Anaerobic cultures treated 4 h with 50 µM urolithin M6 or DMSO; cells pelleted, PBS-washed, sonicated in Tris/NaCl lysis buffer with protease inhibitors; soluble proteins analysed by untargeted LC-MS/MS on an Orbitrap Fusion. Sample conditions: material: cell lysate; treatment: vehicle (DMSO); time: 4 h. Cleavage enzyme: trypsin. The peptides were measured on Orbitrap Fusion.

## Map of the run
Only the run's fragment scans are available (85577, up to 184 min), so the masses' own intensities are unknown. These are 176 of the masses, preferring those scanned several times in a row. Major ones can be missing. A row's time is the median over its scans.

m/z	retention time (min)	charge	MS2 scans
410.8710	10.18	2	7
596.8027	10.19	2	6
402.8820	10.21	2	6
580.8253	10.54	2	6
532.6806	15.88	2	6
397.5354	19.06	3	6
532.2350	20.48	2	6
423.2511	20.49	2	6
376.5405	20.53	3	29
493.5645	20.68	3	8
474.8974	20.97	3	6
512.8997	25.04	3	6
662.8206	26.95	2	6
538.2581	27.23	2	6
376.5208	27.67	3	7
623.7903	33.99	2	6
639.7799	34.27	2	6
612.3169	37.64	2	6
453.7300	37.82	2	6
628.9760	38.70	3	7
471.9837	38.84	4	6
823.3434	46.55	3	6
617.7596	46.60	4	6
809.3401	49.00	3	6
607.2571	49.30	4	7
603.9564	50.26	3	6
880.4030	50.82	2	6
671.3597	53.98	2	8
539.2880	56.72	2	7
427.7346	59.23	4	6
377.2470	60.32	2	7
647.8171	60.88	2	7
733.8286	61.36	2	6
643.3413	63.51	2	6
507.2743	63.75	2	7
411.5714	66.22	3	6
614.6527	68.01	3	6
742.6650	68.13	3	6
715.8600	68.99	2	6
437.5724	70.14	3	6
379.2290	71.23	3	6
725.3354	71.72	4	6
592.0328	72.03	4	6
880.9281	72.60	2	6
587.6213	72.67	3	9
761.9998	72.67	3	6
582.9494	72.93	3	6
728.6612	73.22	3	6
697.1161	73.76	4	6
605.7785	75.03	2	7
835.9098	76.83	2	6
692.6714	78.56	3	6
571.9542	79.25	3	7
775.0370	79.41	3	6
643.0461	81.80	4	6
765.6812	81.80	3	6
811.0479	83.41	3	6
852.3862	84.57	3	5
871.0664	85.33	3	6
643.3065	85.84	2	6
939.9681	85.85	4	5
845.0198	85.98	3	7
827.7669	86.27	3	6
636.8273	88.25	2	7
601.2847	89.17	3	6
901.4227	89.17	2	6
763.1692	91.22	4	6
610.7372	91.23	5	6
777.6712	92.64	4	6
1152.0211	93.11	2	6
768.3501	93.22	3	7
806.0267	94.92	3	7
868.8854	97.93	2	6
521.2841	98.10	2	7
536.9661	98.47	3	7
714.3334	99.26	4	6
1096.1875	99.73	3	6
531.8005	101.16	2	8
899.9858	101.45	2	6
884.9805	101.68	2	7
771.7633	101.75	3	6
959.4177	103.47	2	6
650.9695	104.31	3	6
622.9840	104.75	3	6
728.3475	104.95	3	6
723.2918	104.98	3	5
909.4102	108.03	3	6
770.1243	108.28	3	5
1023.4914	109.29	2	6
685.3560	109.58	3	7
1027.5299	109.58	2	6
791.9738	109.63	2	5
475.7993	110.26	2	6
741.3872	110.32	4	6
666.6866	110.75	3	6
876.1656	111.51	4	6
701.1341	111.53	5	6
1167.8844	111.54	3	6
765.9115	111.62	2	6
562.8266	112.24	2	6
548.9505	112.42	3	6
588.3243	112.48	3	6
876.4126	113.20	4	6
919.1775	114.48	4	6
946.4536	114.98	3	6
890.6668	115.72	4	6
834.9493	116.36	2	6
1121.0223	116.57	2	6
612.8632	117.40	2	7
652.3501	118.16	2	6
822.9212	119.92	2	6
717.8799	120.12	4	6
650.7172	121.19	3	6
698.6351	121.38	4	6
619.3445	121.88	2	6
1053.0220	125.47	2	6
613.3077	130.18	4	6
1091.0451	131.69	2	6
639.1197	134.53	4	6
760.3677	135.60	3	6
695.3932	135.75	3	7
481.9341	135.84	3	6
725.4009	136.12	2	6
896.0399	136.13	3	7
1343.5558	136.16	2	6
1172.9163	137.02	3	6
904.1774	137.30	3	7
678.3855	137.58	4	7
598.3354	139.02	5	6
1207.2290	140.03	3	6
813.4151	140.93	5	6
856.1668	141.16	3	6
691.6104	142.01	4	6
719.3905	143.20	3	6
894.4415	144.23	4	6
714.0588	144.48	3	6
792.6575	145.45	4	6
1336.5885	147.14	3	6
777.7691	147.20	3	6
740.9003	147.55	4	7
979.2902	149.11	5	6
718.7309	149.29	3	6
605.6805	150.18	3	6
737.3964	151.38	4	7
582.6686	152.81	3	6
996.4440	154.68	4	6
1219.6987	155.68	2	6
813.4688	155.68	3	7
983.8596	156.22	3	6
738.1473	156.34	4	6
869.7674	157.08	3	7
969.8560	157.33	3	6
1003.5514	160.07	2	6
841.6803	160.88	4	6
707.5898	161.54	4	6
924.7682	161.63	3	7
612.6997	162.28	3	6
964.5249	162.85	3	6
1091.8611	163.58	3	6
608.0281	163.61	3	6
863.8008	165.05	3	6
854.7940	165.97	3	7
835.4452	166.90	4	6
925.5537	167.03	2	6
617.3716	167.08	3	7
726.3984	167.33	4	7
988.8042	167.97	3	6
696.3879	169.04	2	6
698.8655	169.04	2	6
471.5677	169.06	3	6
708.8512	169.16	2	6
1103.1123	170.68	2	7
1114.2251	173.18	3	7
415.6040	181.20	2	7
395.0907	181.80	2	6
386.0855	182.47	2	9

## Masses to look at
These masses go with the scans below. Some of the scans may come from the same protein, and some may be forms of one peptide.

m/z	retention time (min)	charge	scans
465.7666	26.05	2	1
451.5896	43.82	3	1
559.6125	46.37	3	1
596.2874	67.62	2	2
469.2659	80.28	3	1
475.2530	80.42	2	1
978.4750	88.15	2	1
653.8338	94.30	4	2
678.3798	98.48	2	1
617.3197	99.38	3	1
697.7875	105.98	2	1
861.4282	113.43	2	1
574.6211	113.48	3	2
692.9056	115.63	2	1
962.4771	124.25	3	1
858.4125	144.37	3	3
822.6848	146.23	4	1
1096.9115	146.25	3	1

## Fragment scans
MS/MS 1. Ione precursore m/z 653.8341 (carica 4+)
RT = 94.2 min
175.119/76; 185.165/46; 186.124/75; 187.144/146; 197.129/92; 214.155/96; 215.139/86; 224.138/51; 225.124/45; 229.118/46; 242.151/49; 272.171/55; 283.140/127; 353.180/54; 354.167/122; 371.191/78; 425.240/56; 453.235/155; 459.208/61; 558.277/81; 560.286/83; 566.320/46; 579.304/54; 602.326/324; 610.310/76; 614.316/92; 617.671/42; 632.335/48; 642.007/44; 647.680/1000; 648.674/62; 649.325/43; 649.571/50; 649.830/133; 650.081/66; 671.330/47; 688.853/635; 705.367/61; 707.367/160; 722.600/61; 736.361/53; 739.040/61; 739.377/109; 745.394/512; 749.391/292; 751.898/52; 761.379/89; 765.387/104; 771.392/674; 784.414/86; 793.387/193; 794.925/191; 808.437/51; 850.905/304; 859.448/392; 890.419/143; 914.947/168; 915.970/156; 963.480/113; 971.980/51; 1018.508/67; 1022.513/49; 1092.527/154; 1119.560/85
Ion assignments: y1 (175.119) | y9++ (614.316) | y11++ (707.367) | y13++ (793.387) | y14++ (850.905) | y15++ (914.947) | y15+++ (610.310) | y18+++ (705.367) | y19+++ (739.040) | y20+++ (771.392) | b7 (671.330) | b8 (784.414) | b3-H2O (283.140) | parent-H2O++++ (649.325) | parent-NH3++++ (649.571) | internal PTAT (371.191) | y19+++ isotope (739.377)
Sequences that fit:
1. DGKPTATIKDGDSVIFYNFRPDR	fairly high, 90%

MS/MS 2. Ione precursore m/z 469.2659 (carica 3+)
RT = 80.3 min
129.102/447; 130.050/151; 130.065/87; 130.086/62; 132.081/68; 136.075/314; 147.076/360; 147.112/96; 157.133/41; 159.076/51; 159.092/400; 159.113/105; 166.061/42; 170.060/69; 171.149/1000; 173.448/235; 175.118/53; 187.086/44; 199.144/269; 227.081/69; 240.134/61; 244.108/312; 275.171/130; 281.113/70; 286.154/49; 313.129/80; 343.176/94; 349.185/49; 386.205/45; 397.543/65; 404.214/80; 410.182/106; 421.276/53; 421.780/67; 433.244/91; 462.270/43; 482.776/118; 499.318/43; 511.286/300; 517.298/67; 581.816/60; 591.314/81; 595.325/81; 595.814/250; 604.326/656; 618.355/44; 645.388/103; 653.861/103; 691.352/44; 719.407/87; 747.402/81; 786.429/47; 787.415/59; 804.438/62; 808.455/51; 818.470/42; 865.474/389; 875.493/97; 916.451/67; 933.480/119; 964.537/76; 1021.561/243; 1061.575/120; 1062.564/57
Ion assignments: y1 (147.076) | y2 (275.171) | y3 (404.214) | y4 (517.298) | y5 (645.388) | y6 (808.455) | y7 (865.474) | y7++ (433.244) | y8 (964.537) | y8++ (482.776) | y9 (1021.561) | y9++ (511.286) | y10++ (604.326) | y11++ (653.861) | b2 (199.144) | y1-NH3 (130.050) | y3-H2O (386.205) | y10-H2O++ (595.325) | y10-NH3++ (595.814) | a2 (171.149) | internal WG (244.108) | internal VW (286.154) | internal VWG (343.176) | internal GYK (349.185) | internal GYKI (462.270) | imm. Y (136.075) | imm. W (159.092)
Sequences that fit:
1. VVWGVGYKIEKQ	high, 99%

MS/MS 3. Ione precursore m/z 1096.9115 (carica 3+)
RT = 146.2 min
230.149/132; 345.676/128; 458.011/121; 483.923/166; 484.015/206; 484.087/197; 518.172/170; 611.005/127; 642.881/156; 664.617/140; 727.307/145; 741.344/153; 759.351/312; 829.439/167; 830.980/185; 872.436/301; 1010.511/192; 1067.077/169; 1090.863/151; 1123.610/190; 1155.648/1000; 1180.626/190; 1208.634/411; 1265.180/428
Ion assignments: y10 (1155.648) | y14++ (830.980) | y20++ (1123.610) | y22++ (1208.634) | y23++ (1265.180) | b5 (518.172) | b7 (759.351) | b8 (872.436) | b7-H2O (741.344) | internal TK (230.149)
Sequences that fit:
1. SEDADKILGLNIGADDYITKPFNPLELVAR isolated at M+1	low, 60%

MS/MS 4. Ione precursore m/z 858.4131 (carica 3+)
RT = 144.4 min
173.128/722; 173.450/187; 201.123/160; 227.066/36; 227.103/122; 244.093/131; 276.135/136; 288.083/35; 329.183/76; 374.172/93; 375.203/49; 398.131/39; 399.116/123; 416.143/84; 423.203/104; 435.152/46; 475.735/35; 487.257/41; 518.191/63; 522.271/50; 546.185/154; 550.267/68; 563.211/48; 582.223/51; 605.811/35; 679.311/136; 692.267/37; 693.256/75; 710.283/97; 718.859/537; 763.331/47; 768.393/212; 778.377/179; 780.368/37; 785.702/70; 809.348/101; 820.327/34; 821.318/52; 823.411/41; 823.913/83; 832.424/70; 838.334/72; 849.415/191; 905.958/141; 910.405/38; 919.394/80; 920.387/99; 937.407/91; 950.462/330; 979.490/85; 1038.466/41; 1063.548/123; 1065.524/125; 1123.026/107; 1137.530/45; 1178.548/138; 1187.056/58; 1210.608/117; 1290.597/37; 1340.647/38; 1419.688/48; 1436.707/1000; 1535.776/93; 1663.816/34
Ion assignments: y4 (550.267) | y5 (679.311) | y6 (778.377) | y7 (849.415) | y8 (950.462) | y8++ (475.735) | y9 (1063.548) | y10 (1210.608) | y10++ (605.811) | y12 (1436.707) | y12++ (718.859) | y13 (1535.776) | y13++ (768.393) | y14++ (832.424) | y15++ (905.958) | y16++ (979.490) | y18++ (1065.524) | y19++ (1123.026) | y20++ (1187.056) | b2 (201.123) | b3 (329.183) | b7 (763.331) | b8 (910.405) | b9 (1038.466) | b10 (1137.530) | y12-NH3 (1419.688) | y14-H2O++ (823.411) | y14-NH3++ (823.913) | y20-NH3++ (1178.548) | a2 (173.128) | internal PE (227.103) | internal QD (244.093) | internal FQ (276.135) | internal DGD (288.083) | internal PEF (374.172) | internal FQV (375.203) | internal QDGD (416.143) | internal FFQ (423.203) | internal DGDF (435.152) | internal PEFL (487.257) | internal FFQV (522.271)
Sequences that fit:
1. SIQDGDFFQVPEFLTAVENC[+58.0055]KK	fairly high, 90%

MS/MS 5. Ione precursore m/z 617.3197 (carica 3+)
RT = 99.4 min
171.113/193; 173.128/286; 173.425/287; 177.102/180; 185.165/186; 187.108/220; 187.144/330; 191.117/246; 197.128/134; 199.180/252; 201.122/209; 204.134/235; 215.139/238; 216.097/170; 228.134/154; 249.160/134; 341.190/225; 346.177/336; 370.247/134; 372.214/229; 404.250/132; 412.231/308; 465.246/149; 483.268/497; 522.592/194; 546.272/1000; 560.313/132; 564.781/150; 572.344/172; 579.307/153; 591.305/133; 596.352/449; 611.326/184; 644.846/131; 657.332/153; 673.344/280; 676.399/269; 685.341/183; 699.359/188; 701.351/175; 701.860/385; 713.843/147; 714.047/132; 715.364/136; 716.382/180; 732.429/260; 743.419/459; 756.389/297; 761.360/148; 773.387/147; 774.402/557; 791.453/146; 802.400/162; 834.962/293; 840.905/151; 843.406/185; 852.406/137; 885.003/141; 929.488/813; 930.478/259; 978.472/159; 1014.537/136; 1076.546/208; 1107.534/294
Ion assignments: y2 (204.134) | y3 (341.190) | y4 (412.231) | y5 (483.268) | y6 (596.352) | y7 (743.419) | y7++ (372.214) | y9 (929.488) | y9++ (465.246) | y10 (1076.546) | b6 (673.344) | b7 (774.402) | b10 (1107.534) | y2-NH3 (187.108) | b7-H2O (756.389) | b16-H2O++ (843.406) | parent-H2O+++ (611.326)
Sequences that fit:
1. KESITNTFGEFLAAHGK	high, 99%

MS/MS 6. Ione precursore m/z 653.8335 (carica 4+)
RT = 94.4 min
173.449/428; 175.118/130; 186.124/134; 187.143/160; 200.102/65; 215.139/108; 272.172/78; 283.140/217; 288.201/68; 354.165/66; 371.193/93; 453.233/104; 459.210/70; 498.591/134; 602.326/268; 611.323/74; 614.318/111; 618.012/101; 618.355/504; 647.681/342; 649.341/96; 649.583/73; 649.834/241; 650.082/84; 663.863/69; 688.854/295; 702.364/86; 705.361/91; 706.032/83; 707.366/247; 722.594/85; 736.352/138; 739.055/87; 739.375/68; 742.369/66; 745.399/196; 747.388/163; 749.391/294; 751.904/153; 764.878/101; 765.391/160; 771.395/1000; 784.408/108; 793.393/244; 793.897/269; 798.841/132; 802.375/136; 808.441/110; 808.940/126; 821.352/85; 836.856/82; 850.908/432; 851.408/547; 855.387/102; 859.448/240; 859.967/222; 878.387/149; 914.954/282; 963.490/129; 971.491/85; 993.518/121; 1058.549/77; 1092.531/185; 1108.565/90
Same precursor as scan 1 and at about the same time. The peaks in common include that scan's y9++, y11++, y13++, y14++, y15++, y18+++, y19+++ and y20+++.
Ion assignments: y1 (175.118) | y9++ (614.318) | y10++ (663.863) | y11++ (707.366) | y12++ (764.878) | y13++ (793.393) | y14++ (850.908) | y15++ (914.954) | y16++ (971.491) | y18+++ (705.361) | y19+++ (739.055) | y20+++ (771.395) | b8 (784.408) | b3-H2O (283.140) | parent-H2O++++ (649.341) | parent-NH3++++ (649.583) | internal PTAT (371.193) | y13++ isotope (793.897) | y14++ isotope (851.408)
Sequences that fit:
1. DGKPTATIKDGDSVIFYNFRPDR	high, 99%

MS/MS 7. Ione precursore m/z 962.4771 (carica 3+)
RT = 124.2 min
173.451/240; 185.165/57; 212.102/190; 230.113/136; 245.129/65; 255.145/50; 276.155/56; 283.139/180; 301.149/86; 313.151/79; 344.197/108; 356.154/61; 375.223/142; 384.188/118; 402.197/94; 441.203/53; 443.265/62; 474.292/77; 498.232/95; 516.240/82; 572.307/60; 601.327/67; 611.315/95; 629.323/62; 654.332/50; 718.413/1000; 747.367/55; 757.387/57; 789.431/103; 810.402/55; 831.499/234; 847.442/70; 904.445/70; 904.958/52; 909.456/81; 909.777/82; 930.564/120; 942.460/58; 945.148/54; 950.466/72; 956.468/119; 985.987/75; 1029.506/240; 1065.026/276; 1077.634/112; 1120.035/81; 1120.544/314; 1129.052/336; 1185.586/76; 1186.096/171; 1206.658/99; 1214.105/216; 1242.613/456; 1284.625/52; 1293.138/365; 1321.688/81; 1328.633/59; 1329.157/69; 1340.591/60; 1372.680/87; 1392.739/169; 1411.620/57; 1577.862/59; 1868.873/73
Ion assignments: y2 (276.155) | y3 (375.223) | y4 (474.292) | y6 (718.413) | y7 (831.499) | y8 (930.564) | y9 (1077.634) | y12 (1392.739) | y14 (1577.862) | y14++ (789.431) | y17++ (985.987) | y18++ (1029.506) | y19++ (1065.026) | y20++ (1129.052) | y21++ (1185.586) | y22++ (1214.105) | y23++ (1242.613) | y24++ (1293.138) | b3 (230.113) | b4 (301.149) | b5 (402.197) | b7 (516.240) | b8 (629.323) | b9 (757.387) | y20-NH3++ (1120.544) | y24-NH3++ (1284.625) | b3-H2O (212.102) | b4-H2O (283.139) | b5-H2O (384.188) | b6-H2O (441.203) | b7-H2O (498.232) | b8-H2O (611.315) | b10-H2O (810.402) | a8 (601.327) | parent-H2O+++ (956.468) | internal PF (245.129) | internal PFV (344.197) | internal PFVV (443.265) | internal PFVVE (572.307) | y21++ isotope (1186.096)
Sequences that fit:
1. AASATGGIQASYDDGKADEFVIPFVVEK	high, 99%

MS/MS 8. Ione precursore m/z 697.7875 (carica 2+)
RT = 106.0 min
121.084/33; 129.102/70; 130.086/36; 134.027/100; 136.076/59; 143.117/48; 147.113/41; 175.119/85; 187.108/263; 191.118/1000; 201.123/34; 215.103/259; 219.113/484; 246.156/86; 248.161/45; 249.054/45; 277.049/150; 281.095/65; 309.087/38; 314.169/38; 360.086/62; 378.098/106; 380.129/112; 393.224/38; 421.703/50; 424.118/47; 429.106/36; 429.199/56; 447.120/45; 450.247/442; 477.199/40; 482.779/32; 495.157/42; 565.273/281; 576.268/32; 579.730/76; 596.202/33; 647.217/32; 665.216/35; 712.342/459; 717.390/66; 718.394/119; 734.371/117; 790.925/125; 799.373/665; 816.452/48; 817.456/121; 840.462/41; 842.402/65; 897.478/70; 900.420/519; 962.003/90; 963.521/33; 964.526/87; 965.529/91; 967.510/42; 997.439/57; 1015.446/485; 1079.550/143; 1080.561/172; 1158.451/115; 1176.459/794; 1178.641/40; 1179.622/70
Ion assignments: y1 (175.119) | y2 (246.156) | y3 (393.224) | y4 (450.247) | y5 (565.273) | y6 (712.342) | y7 (799.373) | y8 (900.420) | y9 (1015.446) | y10 (1176.459) | b2 (219.113) | b3 (380.129) | b4 (495.157) | b5 (596.202) | y9-H2O (997.439) | y10-H2O (1158.451) | y10-H2O++ (579.730) | a2 (191.118) | internal C[+58.0055]D-CO (249.054) | internal C[+58.0055]D (277.049) | internal C[+58.0055]DT-H2O (360.086) | internal C[+58.0055]DT (378.098) | internal FC[+58.0055]D (424.118)
Sequences that fit:
1. AFC[+58.0055]DTSFDGFAR	fairly high, 90%
Likely interfering peptide: DVVDFVNNIQTK/2 at m/z 696.36, with y1 (147.113) | b2 (215.103) | y2 (248.161) | b3 (314.169) | b4 (429.199) | b5 (576.268) | y6 (717.390) | y7 (816.452) | y8 (963.521)

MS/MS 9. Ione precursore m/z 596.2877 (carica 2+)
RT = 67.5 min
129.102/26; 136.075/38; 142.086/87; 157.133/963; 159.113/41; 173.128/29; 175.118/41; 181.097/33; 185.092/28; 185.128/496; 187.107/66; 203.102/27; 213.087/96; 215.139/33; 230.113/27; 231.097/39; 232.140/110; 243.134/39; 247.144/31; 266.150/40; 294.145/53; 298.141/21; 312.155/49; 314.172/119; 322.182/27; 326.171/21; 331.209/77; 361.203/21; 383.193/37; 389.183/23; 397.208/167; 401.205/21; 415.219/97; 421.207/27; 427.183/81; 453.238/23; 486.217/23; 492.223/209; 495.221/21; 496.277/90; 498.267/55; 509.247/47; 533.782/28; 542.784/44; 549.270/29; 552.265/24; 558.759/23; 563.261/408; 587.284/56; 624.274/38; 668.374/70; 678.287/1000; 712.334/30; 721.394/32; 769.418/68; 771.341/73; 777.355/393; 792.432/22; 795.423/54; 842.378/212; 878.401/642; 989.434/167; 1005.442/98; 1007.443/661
Ion assignments: y1 (175.118) | y2 (232.140) | y3 (331.209) | y4 (492.223) | y5 (563.261) | y6 (678.287) | y7 (777.355) | y7++ (389.183) | y8 (878.401) | y9 (1007.443) | b2 (185.128) | b3 (314.172) | b4 (415.219) | y9-H2O (989.434) | y9-H2O++ (495.221) | b4-H2O (397.208) | b5-H2O (496.277) | a2 (157.133) | parent-H2O++ (587.284) | internal ET-CO (203.102) | internal ET-H2O (213.087) | internal IE-CO (215.139) | internal ET (231.097) | internal IE (243.134)
Sequences that fit:
1. AIETVDAC[+58.0055]VGR	fairly high, 90%

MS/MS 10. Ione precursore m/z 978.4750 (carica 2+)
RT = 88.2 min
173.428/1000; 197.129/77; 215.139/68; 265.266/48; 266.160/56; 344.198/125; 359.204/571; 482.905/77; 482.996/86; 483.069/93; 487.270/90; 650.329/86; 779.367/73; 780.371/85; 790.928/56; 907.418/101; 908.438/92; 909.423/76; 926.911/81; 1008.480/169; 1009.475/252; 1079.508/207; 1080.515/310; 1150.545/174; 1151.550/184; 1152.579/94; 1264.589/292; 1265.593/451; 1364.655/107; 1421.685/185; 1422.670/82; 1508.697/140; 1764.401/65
Ion assignments: y3 (359.204) | y5 (650.329) | y6 (779.367) | y7 (907.418) | y8 (1008.480) | y9 (1079.508) | y10 (1150.545) | y11 (1264.589) | b2 (215.139) | b2-H2O (197.129) | b3-H2O (344.198) | y10 isotope (1151.550) | y11 isotope (1265.593)
Sequences that fit:
1. ITFSSGVNAATQEYQPSR	high, 99%

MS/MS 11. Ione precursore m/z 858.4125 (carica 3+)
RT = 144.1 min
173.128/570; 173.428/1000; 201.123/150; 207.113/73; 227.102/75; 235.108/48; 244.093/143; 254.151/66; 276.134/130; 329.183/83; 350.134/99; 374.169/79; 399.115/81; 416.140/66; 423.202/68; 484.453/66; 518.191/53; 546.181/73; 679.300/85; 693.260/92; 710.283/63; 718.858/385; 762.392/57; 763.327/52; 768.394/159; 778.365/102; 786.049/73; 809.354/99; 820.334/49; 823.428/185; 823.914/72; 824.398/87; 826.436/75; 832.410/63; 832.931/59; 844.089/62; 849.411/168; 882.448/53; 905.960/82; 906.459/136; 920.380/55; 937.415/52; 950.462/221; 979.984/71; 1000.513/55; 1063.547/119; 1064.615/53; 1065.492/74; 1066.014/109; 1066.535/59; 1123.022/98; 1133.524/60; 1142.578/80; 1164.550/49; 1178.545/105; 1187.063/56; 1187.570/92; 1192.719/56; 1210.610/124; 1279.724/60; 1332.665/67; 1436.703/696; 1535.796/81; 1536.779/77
Same precursor as scan 4 and at about the same time. Recurring here: that scan's y12, y12++, y13, y13++, y14++, y15++, y19++ and y20++.
Ion assignments: y5 (679.300) | y6 (778.365) | y7 (849.411) | y8 (950.462) | y9 (1063.547) | y10 (1210.610) | y12 (1436.703) | y12++ (718.858) | y13 (1535.796) | y13++ (768.394) | y14++ (832.410) | y15++ (905.960) | y19++ (1123.022) | y20++ (1187.063) | b2 (201.123) | b3 (329.183) | b7 (763.327) | y14-H2O++ (823.428) | y14-NH3++ (823.914) | y20-NH3++ (1178.545) | a2 (173.128) | internal PE (227.102) | internal QD (244.093) | internal FQ (276.134) | internal PEF (374.169) | internal QDGD (416.140) | internal FFQ (423.202) | y15++ isotope (906.459) | y20++ isotope (1187.570)
Sequences that fit:
1. SIQDGDFFQVPEFLTAVENC[+58.0055]KK	fairly high, 90%

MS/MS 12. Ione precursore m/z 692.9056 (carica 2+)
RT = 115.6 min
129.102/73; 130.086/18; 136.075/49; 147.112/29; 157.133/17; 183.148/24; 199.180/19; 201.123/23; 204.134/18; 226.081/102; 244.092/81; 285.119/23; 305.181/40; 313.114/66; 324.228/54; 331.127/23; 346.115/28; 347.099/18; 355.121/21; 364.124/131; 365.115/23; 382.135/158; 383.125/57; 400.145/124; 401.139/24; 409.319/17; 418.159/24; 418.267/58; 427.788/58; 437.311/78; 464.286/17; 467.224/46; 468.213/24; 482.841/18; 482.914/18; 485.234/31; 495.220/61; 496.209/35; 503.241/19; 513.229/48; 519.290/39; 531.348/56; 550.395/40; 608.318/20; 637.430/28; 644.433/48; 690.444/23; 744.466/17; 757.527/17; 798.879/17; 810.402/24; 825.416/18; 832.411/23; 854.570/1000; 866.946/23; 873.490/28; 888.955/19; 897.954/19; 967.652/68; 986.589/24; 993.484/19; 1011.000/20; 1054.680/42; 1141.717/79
Ion assignments: y1 (147.112) | y3 (305.181) | y4 (418.267) | y5 (531.348) | y6 (644.433) | y7 (757.527) | y8 (854.570) | y8++ (427.788) | y9 (967.652) | y10 (1054.680) | y11 (1141.717) | b2 (244.092) | b3 (331.127) | b4 (418.159) | y1-H2O (129.102) | y1-NH3 (130.086) | y2-NH3 (201.123) | b2-H2O (226.081) | b3-H2O (313.114) | b4-H2O (400.145) | b5-H2O (513.229) | internal IPI (324.228) | internal IPII (437.311) | internal PIIIL (550.395) | internal PIIILS (637.430)
Sequences that fit:
1. ENSSIPIIILSAK	high, 99%

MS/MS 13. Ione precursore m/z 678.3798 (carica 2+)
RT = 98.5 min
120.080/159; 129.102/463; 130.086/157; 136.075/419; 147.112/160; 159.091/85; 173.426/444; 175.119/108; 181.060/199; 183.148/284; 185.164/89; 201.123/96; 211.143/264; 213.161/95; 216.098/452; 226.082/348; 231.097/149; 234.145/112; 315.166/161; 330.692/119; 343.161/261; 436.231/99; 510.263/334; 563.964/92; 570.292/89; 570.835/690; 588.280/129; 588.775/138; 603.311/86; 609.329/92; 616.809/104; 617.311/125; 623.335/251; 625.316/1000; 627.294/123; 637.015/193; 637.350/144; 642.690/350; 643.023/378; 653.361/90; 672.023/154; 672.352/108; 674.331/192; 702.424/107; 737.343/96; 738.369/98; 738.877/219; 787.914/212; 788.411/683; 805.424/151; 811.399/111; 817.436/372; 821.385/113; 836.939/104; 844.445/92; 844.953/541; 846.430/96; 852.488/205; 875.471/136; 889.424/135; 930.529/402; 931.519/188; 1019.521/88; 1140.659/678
Ion assignments: y1 (147.112) | y2 (234.145) | y6 (702.424) | y7 (817.436) | y8 (930.529) | y10 (1140.659) | y10++ (570.835) | b2 (216.098) | y1-H2O (129.102) | y1-NH3 (130.086) | internal NIS (315.166)
Sequences that fit:
1. SQPLIDLQNISK	fairly high, 95%

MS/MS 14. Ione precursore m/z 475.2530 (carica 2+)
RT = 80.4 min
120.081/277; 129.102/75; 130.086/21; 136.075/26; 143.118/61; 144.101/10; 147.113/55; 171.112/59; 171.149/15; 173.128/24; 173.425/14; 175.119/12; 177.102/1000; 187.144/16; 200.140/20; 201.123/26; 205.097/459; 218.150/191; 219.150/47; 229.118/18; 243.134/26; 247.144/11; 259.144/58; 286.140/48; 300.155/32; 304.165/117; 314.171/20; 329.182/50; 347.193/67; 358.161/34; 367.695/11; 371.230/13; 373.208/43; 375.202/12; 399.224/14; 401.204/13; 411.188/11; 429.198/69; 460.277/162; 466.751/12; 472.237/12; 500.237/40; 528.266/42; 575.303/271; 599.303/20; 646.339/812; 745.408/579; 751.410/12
Ion assignments: y1 (147.113) | y2 (218.150) | y3 (347.193) | y4 (460.277) | y5 (575.303) | y6 (646.339) | y7 (745.408) | y7++ (373.208) | b2 (205.097) | b3 (304.165) | b4 (375.202) | y1-H2O (129.102) | y1-NH3 (130.086) | y2-H2O (200.140) | y2-NH3 (201.123) | y3-H2O (329.182) | a2 (177.102) | internal VA-CO (143.118) | internal VA (171.112) | internal FV-CO (219.150) | internal DL (229.118) | internal LE (243.134) | internal FV (247.144) | internal VAD (286.140) | internal ADL (300.155) | internal LEA (314.171) | internal DLE (358.161) | internal VADL (399.224) | internal ADLE (429.198) | imm. F (120.081)
Sequences that fit:
1. GFVADLEAK	high, 99%

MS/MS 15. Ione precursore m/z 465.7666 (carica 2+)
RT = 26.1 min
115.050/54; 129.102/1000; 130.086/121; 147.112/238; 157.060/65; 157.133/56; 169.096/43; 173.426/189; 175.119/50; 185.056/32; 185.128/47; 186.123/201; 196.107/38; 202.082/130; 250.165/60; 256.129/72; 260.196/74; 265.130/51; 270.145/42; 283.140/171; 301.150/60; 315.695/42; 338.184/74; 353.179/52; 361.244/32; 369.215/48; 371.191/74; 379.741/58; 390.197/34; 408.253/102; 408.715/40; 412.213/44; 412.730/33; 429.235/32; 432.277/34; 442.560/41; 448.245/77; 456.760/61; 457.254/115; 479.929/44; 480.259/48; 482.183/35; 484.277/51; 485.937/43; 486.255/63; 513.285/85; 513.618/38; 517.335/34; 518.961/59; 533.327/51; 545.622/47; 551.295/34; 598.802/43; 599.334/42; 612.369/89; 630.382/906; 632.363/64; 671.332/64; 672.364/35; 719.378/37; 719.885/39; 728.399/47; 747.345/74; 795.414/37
Ion assignments: y1 (147.112) | y2 (260.196) | y3 (361.244) | y4 (432.277) | y5 (533.327) | y6 (630.382) | y6++ (315.695) | y7++ (379.741) | y8++ (408.253) | b3 (301.150) | b7 (671.332) | y1-H2O (129.102) | y1-NH3 (130.086) | y6-H2O (612.369) | b3-H2O (283.140) | parent-H2O++ (456.760) | parent-NH3++ (457.254) | internal PTA (270.145) | internal PTAT (371.191) | internal PTATI (484.277)
Sequences that fit:
1. DGKPTATIK	high, 99%

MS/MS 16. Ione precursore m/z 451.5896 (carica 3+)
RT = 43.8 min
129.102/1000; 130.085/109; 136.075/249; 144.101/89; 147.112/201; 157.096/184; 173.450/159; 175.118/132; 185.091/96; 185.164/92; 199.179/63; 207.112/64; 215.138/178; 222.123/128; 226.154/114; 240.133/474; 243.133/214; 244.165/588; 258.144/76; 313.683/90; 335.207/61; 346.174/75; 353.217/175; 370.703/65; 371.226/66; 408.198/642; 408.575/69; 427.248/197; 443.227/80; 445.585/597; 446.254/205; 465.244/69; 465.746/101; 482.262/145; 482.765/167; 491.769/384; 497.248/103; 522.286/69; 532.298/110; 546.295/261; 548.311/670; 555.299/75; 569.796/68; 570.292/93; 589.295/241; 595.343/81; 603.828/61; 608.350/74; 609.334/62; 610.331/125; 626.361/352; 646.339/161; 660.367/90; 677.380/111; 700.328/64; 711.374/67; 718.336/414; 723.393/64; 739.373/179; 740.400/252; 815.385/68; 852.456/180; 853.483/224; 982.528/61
Ion assignments: y1 (147.112) | y2 (244.165) | y5 (626.361) | y5++ (313.683) | y6 (740.400) | y6++ (370.703) | y7 (853.483) | y7++ (427.248) | y8 (982.528) | y8++ (491.769) | y9++ (548.311) | y10+++ (408.575) | b2 (258.144) | b3 (371.226) | b9++ (555.299) | b10++ (603.828) | y1-H2O (129.102) | y1-NH3 (130.085) | y2-H2O (226.154) | y5-H2O (608.350) | y5-NH3 (609.334) | y8-H2O++ (482.765) | b2-H2O (240.133) | b3-H2O (353.217) | b4-H2O (482.262) | b5-H2O (595.343) | b9-H2O++ (546.295) | parent-H2O+++ (445.585) | internal IE-CO (215.138) | internal IE (243.133) | internal NPRE (497.248)
Sequences that fit:
1. EKIEINPREPK	high, 99%

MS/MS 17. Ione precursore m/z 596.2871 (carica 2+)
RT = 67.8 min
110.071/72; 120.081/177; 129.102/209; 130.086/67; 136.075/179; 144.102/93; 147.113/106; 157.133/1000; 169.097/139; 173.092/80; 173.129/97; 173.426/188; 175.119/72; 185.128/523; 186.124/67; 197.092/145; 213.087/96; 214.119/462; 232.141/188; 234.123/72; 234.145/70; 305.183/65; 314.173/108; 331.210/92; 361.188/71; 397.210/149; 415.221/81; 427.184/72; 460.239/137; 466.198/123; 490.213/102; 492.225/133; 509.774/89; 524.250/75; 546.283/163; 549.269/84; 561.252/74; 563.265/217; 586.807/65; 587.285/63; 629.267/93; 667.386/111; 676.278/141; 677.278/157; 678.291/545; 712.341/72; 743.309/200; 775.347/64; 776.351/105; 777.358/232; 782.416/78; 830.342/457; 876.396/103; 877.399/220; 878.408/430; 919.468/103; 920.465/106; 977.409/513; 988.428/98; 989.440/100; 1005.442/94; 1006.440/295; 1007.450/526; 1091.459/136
The same precursor as scan 9 and at about the same time. The peaks in common include scan 9's y2, y3, y4, y5, y6, y7, y8 and y9.
Ion assignments: y1 (175.119) | y2 (232.141) | y3 (331.210) | y4 (492.225) | y5 (563.265) | y6 (678.291) | y7 (777.358) | y8 (878.408) | y9 (1007.450) | b2 (185.128) | b3 (314.173) | b4 (415.221) | y9-H2O (989.440) | b4-H2O (397.210) | a2 (157.133) | parent-H2O++ (587.285)
Sequences that fit:
1. AIETVDAC[+58.0055]VGR	fairly high, 90%

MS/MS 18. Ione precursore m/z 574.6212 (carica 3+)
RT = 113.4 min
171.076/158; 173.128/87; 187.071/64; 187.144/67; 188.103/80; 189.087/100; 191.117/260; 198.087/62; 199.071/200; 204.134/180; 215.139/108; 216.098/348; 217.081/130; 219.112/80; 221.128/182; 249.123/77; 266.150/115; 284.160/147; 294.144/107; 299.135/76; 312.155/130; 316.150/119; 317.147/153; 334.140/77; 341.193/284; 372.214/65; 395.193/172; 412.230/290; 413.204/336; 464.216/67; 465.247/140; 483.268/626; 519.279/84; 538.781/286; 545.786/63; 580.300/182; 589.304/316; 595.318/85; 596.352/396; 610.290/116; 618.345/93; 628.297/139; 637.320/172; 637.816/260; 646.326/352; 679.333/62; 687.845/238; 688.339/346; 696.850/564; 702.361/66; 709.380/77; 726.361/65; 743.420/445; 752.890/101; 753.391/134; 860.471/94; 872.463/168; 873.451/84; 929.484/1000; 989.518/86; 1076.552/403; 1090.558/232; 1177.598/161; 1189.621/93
Against scan 5, the neutral mass is about 128.10 Da lighter. Recurring here: that scan's y4, y5, y6, y7, y7++, y9, y9++ and y10.
Ion assignments: y2 (204.134) | y3 (341.193) | y4 (412.230) | y5 (483.268) | y6 (596.352) | y7 (743.420) | y7++ (372.214) | y8 (872.463) | y9 (929.484) | y9++ (465.247) | y10 (1076.552) | y10++ (538.781) | y11 (1177.598) | y11++ (589.304) | y12++ (646.326) | y13++ (696.850) | y14++ (753.391) | b2 (217.081) | y11-H2O++ (580.300) | y12-H2O++ (637.320) | y12-NH3++ (637.816) | y13-H2O++ (687.845) | y13-NH3++ (688.339) | b2-H2O (199.071) | b3-H2O (312.155) | b4-H2O (413.204) | b6-H2O (628.297) | a2 (189.087) | internal GE (187.071) | internal IT-CO (187.144) | internal TN-CO (188.103) | internal TN-H2O (198.087) | internal IT (215.139) | internal TN (216.098) | internal TF-CO (221.128) | internal TF (249.123) | internal TNT-H2O (299.135) | internal TNT (317.147) | internal FGE (334.140) | internal TNTF (464.216)
Sequences that fit:
1. ESITNTFGEFLAAHGK	high, 99%

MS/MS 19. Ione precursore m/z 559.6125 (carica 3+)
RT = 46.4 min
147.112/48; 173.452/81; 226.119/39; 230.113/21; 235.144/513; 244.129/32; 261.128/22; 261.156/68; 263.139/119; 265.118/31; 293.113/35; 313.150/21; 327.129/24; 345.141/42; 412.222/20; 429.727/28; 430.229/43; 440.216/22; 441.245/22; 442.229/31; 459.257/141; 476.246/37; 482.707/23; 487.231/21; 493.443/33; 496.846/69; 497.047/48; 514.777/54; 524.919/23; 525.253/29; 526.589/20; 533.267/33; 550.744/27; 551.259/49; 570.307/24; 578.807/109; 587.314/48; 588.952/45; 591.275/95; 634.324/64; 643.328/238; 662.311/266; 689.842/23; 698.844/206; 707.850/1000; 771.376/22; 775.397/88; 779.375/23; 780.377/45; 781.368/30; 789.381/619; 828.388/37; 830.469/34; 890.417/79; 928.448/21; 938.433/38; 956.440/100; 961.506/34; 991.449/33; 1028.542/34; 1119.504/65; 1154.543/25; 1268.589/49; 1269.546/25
Ion assignments: y1 (147.112) | y2 (261.156) | y4 (459.257) | y6 (587.314) | y8++ (429.727) | y10 (1028.542) | y10++ (514.777) | y11++ (578.807) | y12++ (643.328) | y13++ (707.850) | y14++ (789.381) | y14+++ (526.589) | b2 (263.139) | y2-NH3 (244.129) | y4-H2O (441.245) | y4-NH3 (442.229) | y12-H2O++ (634.324) | y13-H2O++ (698.844) | y14-H2O++ (780.377) | a2 (235.144) | internal GAP (226.119) | internal YE-CO (265.118) | internal YE (293.113) | internal PTN (313.150)
Sequences that fit:
1. VYEEQGIRDGAPTNK	high, 99%
Likely interfering peptide: AGTDIADETAR/2 at m/z 560.27, with b3 (230.113) | b4 (345.141) | y4 (476.246) | y5 (591.275) | y6 (662.311) | y7 (775.397) | y8 (890.417)

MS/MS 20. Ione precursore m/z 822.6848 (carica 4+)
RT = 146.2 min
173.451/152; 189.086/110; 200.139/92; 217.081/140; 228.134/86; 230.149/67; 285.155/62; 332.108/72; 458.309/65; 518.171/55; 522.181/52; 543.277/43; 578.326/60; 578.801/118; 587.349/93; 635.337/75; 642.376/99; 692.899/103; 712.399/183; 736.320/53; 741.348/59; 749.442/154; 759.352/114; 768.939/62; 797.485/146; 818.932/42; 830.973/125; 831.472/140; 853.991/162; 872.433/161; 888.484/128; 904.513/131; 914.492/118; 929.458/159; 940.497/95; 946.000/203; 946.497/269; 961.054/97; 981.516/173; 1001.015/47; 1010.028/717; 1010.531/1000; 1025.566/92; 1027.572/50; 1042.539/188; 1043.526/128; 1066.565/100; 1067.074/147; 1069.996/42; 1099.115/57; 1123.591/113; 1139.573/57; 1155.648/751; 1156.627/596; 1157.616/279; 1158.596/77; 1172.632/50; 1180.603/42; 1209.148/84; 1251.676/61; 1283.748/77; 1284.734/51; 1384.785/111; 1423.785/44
Ion assignments: y4 (458.309) | y5 (587.349) | y7 (797.485) | y10 (1155.648) | y10++ (578.326) | y11 (1283.748) | y11++ (642.376) | y12 (1384.785) | y12++ (692.899) | y13++ (749.442) | y14++ (830.973) | y15++ (888.484) | y16++ (946.000) | y17++ (981.516) | y18++ (1010.028) | y19++ (1066.565) | y20++ (1123.591) | b2 (217.081) | b3 (332.108) | b5 (518.171) | b7 (759.352) | b8 (872.433) | b9 (929.458) | b10 (1042.539) | b12++ (635.337) | y18-H2O++ (1001.015) | a2 (189.086) | internal LN-CO (200.139) | internal LN (228.134) | internal TK (230.149) | internal GLN (285.155) | y14++ isotope (831.472) | y16++ isotope (946.497) | y18++ isotope (1010.531) | y19++ isotope (1067.074)
Sequences that fit:
1. SEDADKILGLNIGADDYITKPFNPLELVAR	high, 99%

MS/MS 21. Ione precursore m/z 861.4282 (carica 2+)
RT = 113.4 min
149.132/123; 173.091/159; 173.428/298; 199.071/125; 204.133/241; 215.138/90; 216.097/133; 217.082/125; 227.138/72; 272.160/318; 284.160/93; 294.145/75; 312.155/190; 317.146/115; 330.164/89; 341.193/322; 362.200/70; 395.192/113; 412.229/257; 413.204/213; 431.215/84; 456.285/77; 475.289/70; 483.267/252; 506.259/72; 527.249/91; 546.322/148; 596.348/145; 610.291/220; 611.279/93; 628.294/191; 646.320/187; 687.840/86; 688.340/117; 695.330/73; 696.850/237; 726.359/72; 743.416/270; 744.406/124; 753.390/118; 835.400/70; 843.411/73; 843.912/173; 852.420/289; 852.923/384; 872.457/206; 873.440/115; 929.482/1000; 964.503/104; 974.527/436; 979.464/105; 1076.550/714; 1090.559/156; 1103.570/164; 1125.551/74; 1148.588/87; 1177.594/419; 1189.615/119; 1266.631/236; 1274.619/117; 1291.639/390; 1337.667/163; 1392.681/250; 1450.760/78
The same neutral mass as scan 18, in a different charge state and at about the same time. Recurring here: scan 18's y7, y8, y9, y10, y11, y12++, y13++ and y14++.
Ion assignments: y2 (204.133) | y3 (341.193) | y4 (412.229) | y5 (483.267) | y6 (596.348) | y7 (743.416) | y8 (872.457) | y9 (929.482) | y10 (1076.550) | y11 (1177.594) | y12 (1291.639) | y12++ (646.320) | y13 (1392.681) | y13++ (696.850) | y14++ (753.390) | b2 (217.082) | b3 (330.164) | b4 (431.215) | y12-NH3 (1274.619) | y13-H2O++ (687.840) | y13-NH3++ (688.340) | b2-H2O (199.071) | b3-H2O (312.155) | b4-H2O (413.204) | b5-H2O (527.249) | b6-H2O (628.294) | parent-H2O++ (852.420) | parent-NH3++ (852.923) | internal IT (215.138) | internal TN (216.097) | internal TNT (317.146)
Sequences that fit:
1. ESITNTFGEFLAAHGK	high, 99%

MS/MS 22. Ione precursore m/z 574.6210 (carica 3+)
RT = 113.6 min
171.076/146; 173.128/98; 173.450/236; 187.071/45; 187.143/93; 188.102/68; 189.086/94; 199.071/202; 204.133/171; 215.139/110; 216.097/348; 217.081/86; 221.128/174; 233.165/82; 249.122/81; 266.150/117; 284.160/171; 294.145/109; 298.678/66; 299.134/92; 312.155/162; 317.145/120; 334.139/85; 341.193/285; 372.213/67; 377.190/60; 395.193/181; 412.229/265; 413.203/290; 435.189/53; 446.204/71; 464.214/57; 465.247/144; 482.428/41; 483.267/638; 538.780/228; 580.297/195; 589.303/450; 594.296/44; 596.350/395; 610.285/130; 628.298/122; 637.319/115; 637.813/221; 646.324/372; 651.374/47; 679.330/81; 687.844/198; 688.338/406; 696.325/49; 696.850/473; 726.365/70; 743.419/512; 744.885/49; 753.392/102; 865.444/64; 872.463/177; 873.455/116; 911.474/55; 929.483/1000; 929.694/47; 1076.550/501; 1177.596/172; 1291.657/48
Same precursor as scan 18 and at about the same time. The peaks in common include scan 18's y9++, y10, y10++, y11, y11++, y12++, y13++ and y14++.
Ion assignments: y2 (204.133) | y3 (341.193) | y4 (412.229) | y5 (483.267) | y6 (596.350) | y6++ (298.678) | y7 (743.419) | y7++ (372.213) | y8 (872.463) | y9 (929.483) | y9++ (465.247) | y10 (1076.550) | y10++ (538.780) | y11 (1177.596) | y11++ (589.303) | y12++ (646.324) | y13++ (696.850) | y14++ (753.392) | b2 (217.081) | y9-H2O (911.474) | y11-H2O++ (580.297) | y12-H2O++ (637.319) | y12-NH3++ (637.813) | y13-H2O++ (687.844) | y13-NH3++ (688.338) | y14-NH3++ (744.885) | b2-H2O (199.071) | b3-H2O (312.155) | b4-H2O (413.203) | b6-H2O (628.298) | a2 (189.086) | internal GE (187.071) | internal IT-CO (187.143) | internal TN-CO (188.102) | internal IT (215.139) | internal TN (216.097) | internal TF-CO (221.128) | internal TF (249.122) | internal TNT-H2O (299.134) | internal TNT (317.145) | internal FGE (334.139) | internal TFGE (435.189) | internal TNTF (464.214)
Sequences that fit:
1. ESITNTFGEFLAAHGK	high, 99%

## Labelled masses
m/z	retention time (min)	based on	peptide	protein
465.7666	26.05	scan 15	DGKPTATIK	gpmI
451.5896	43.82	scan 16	EKIEINPREPK	Stage 0 sporulation protein A homolog (A0ABV1DDW8)
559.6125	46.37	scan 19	VYEEQGIRDGAPTNK	6-carboxy-5,6,7,8-tetrahydropterin synthase (A0ABV1D9T7)
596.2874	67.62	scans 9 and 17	AIETVDAC[+58.0055]VGR	gpmI
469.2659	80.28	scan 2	VVWGVGYKIEKQ	Stage 0 sporulation protein A homolog (A0ABV1DDW8)
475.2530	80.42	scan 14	GFVADLEAK	gpmI
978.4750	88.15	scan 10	ITFSSGVNAATQEYQPSR	6-carboxy-5,6,7,8-tetrahydropterin synthase (A0ABV1D9T7)
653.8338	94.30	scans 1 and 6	DGKPTATIKDGDSVIFYNFRPDR	gpmI
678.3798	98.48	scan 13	SQPLIDLQNISK	potA
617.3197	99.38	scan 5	KESITNTFGEFLAAHGK	gpmI
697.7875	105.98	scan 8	AFC[+58.0055]DTSFDGFAR	gpmI
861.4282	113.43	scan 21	ESITNTFGEFLAAHGK	gpmI
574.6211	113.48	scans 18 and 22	ESITNTFGEFLAAHGK	gpmI
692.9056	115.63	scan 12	ENSSIPIIILSAK	Stage 0 sporulation protein A homolog (A0ABV1DDW8)
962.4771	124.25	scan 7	AASATGGIQASYDDGKADEFVIPFVVEK	gpmI
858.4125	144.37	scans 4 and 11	SIQDGDFFQVPEFLTAVENC[+58.0055]KK	gpmI
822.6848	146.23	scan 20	SEDADKILGLNIGADDYITKPFNPLELVAR	Stage 0 sporulation protein A homolog (A0ABV1DDW8)
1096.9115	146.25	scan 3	SEDADKILGLNIGADDYITKPFNPLELVAR isolated at M+1 (uncertain)	Stage 0 sporulation protein A homolog (A0ABV1DDW8), if the peptide is right

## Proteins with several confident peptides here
- Scans 1, 4, 5, 6, 7, 8, 9, 11, 14, 15, 17, 18, 21 and 22: 9 peptides of 2,3-bisphosphoglycerate-independent phosphoglycerate mutase (gpmI, A0ABV1D7Z7, Enterocloster hominis). These scans cover residues 85-106, 162-170, 213-263, 270-281, 308-324 and 416-426 of its 513 residues.
- Scans 2, 12, 16 and 20: 4 peptides of Stage 0 sporulation protein A homolog (WMQ36_26785, A0ABV1DDW8, Enterocloster hominis). These scans cover residues 69-111, 206-216 and 220-231 of its 231 residues. Scan 3 may belong here too.
- Scans 10 and 19: 2 peptides of 6-carboxy-5,6,7,8-tetrahydropterin synthase (WMQ36_19400, A0ABV1D9T7, Enterocloster hominis). These scans cover residues 83-97 and 145-162 of its 187 residues.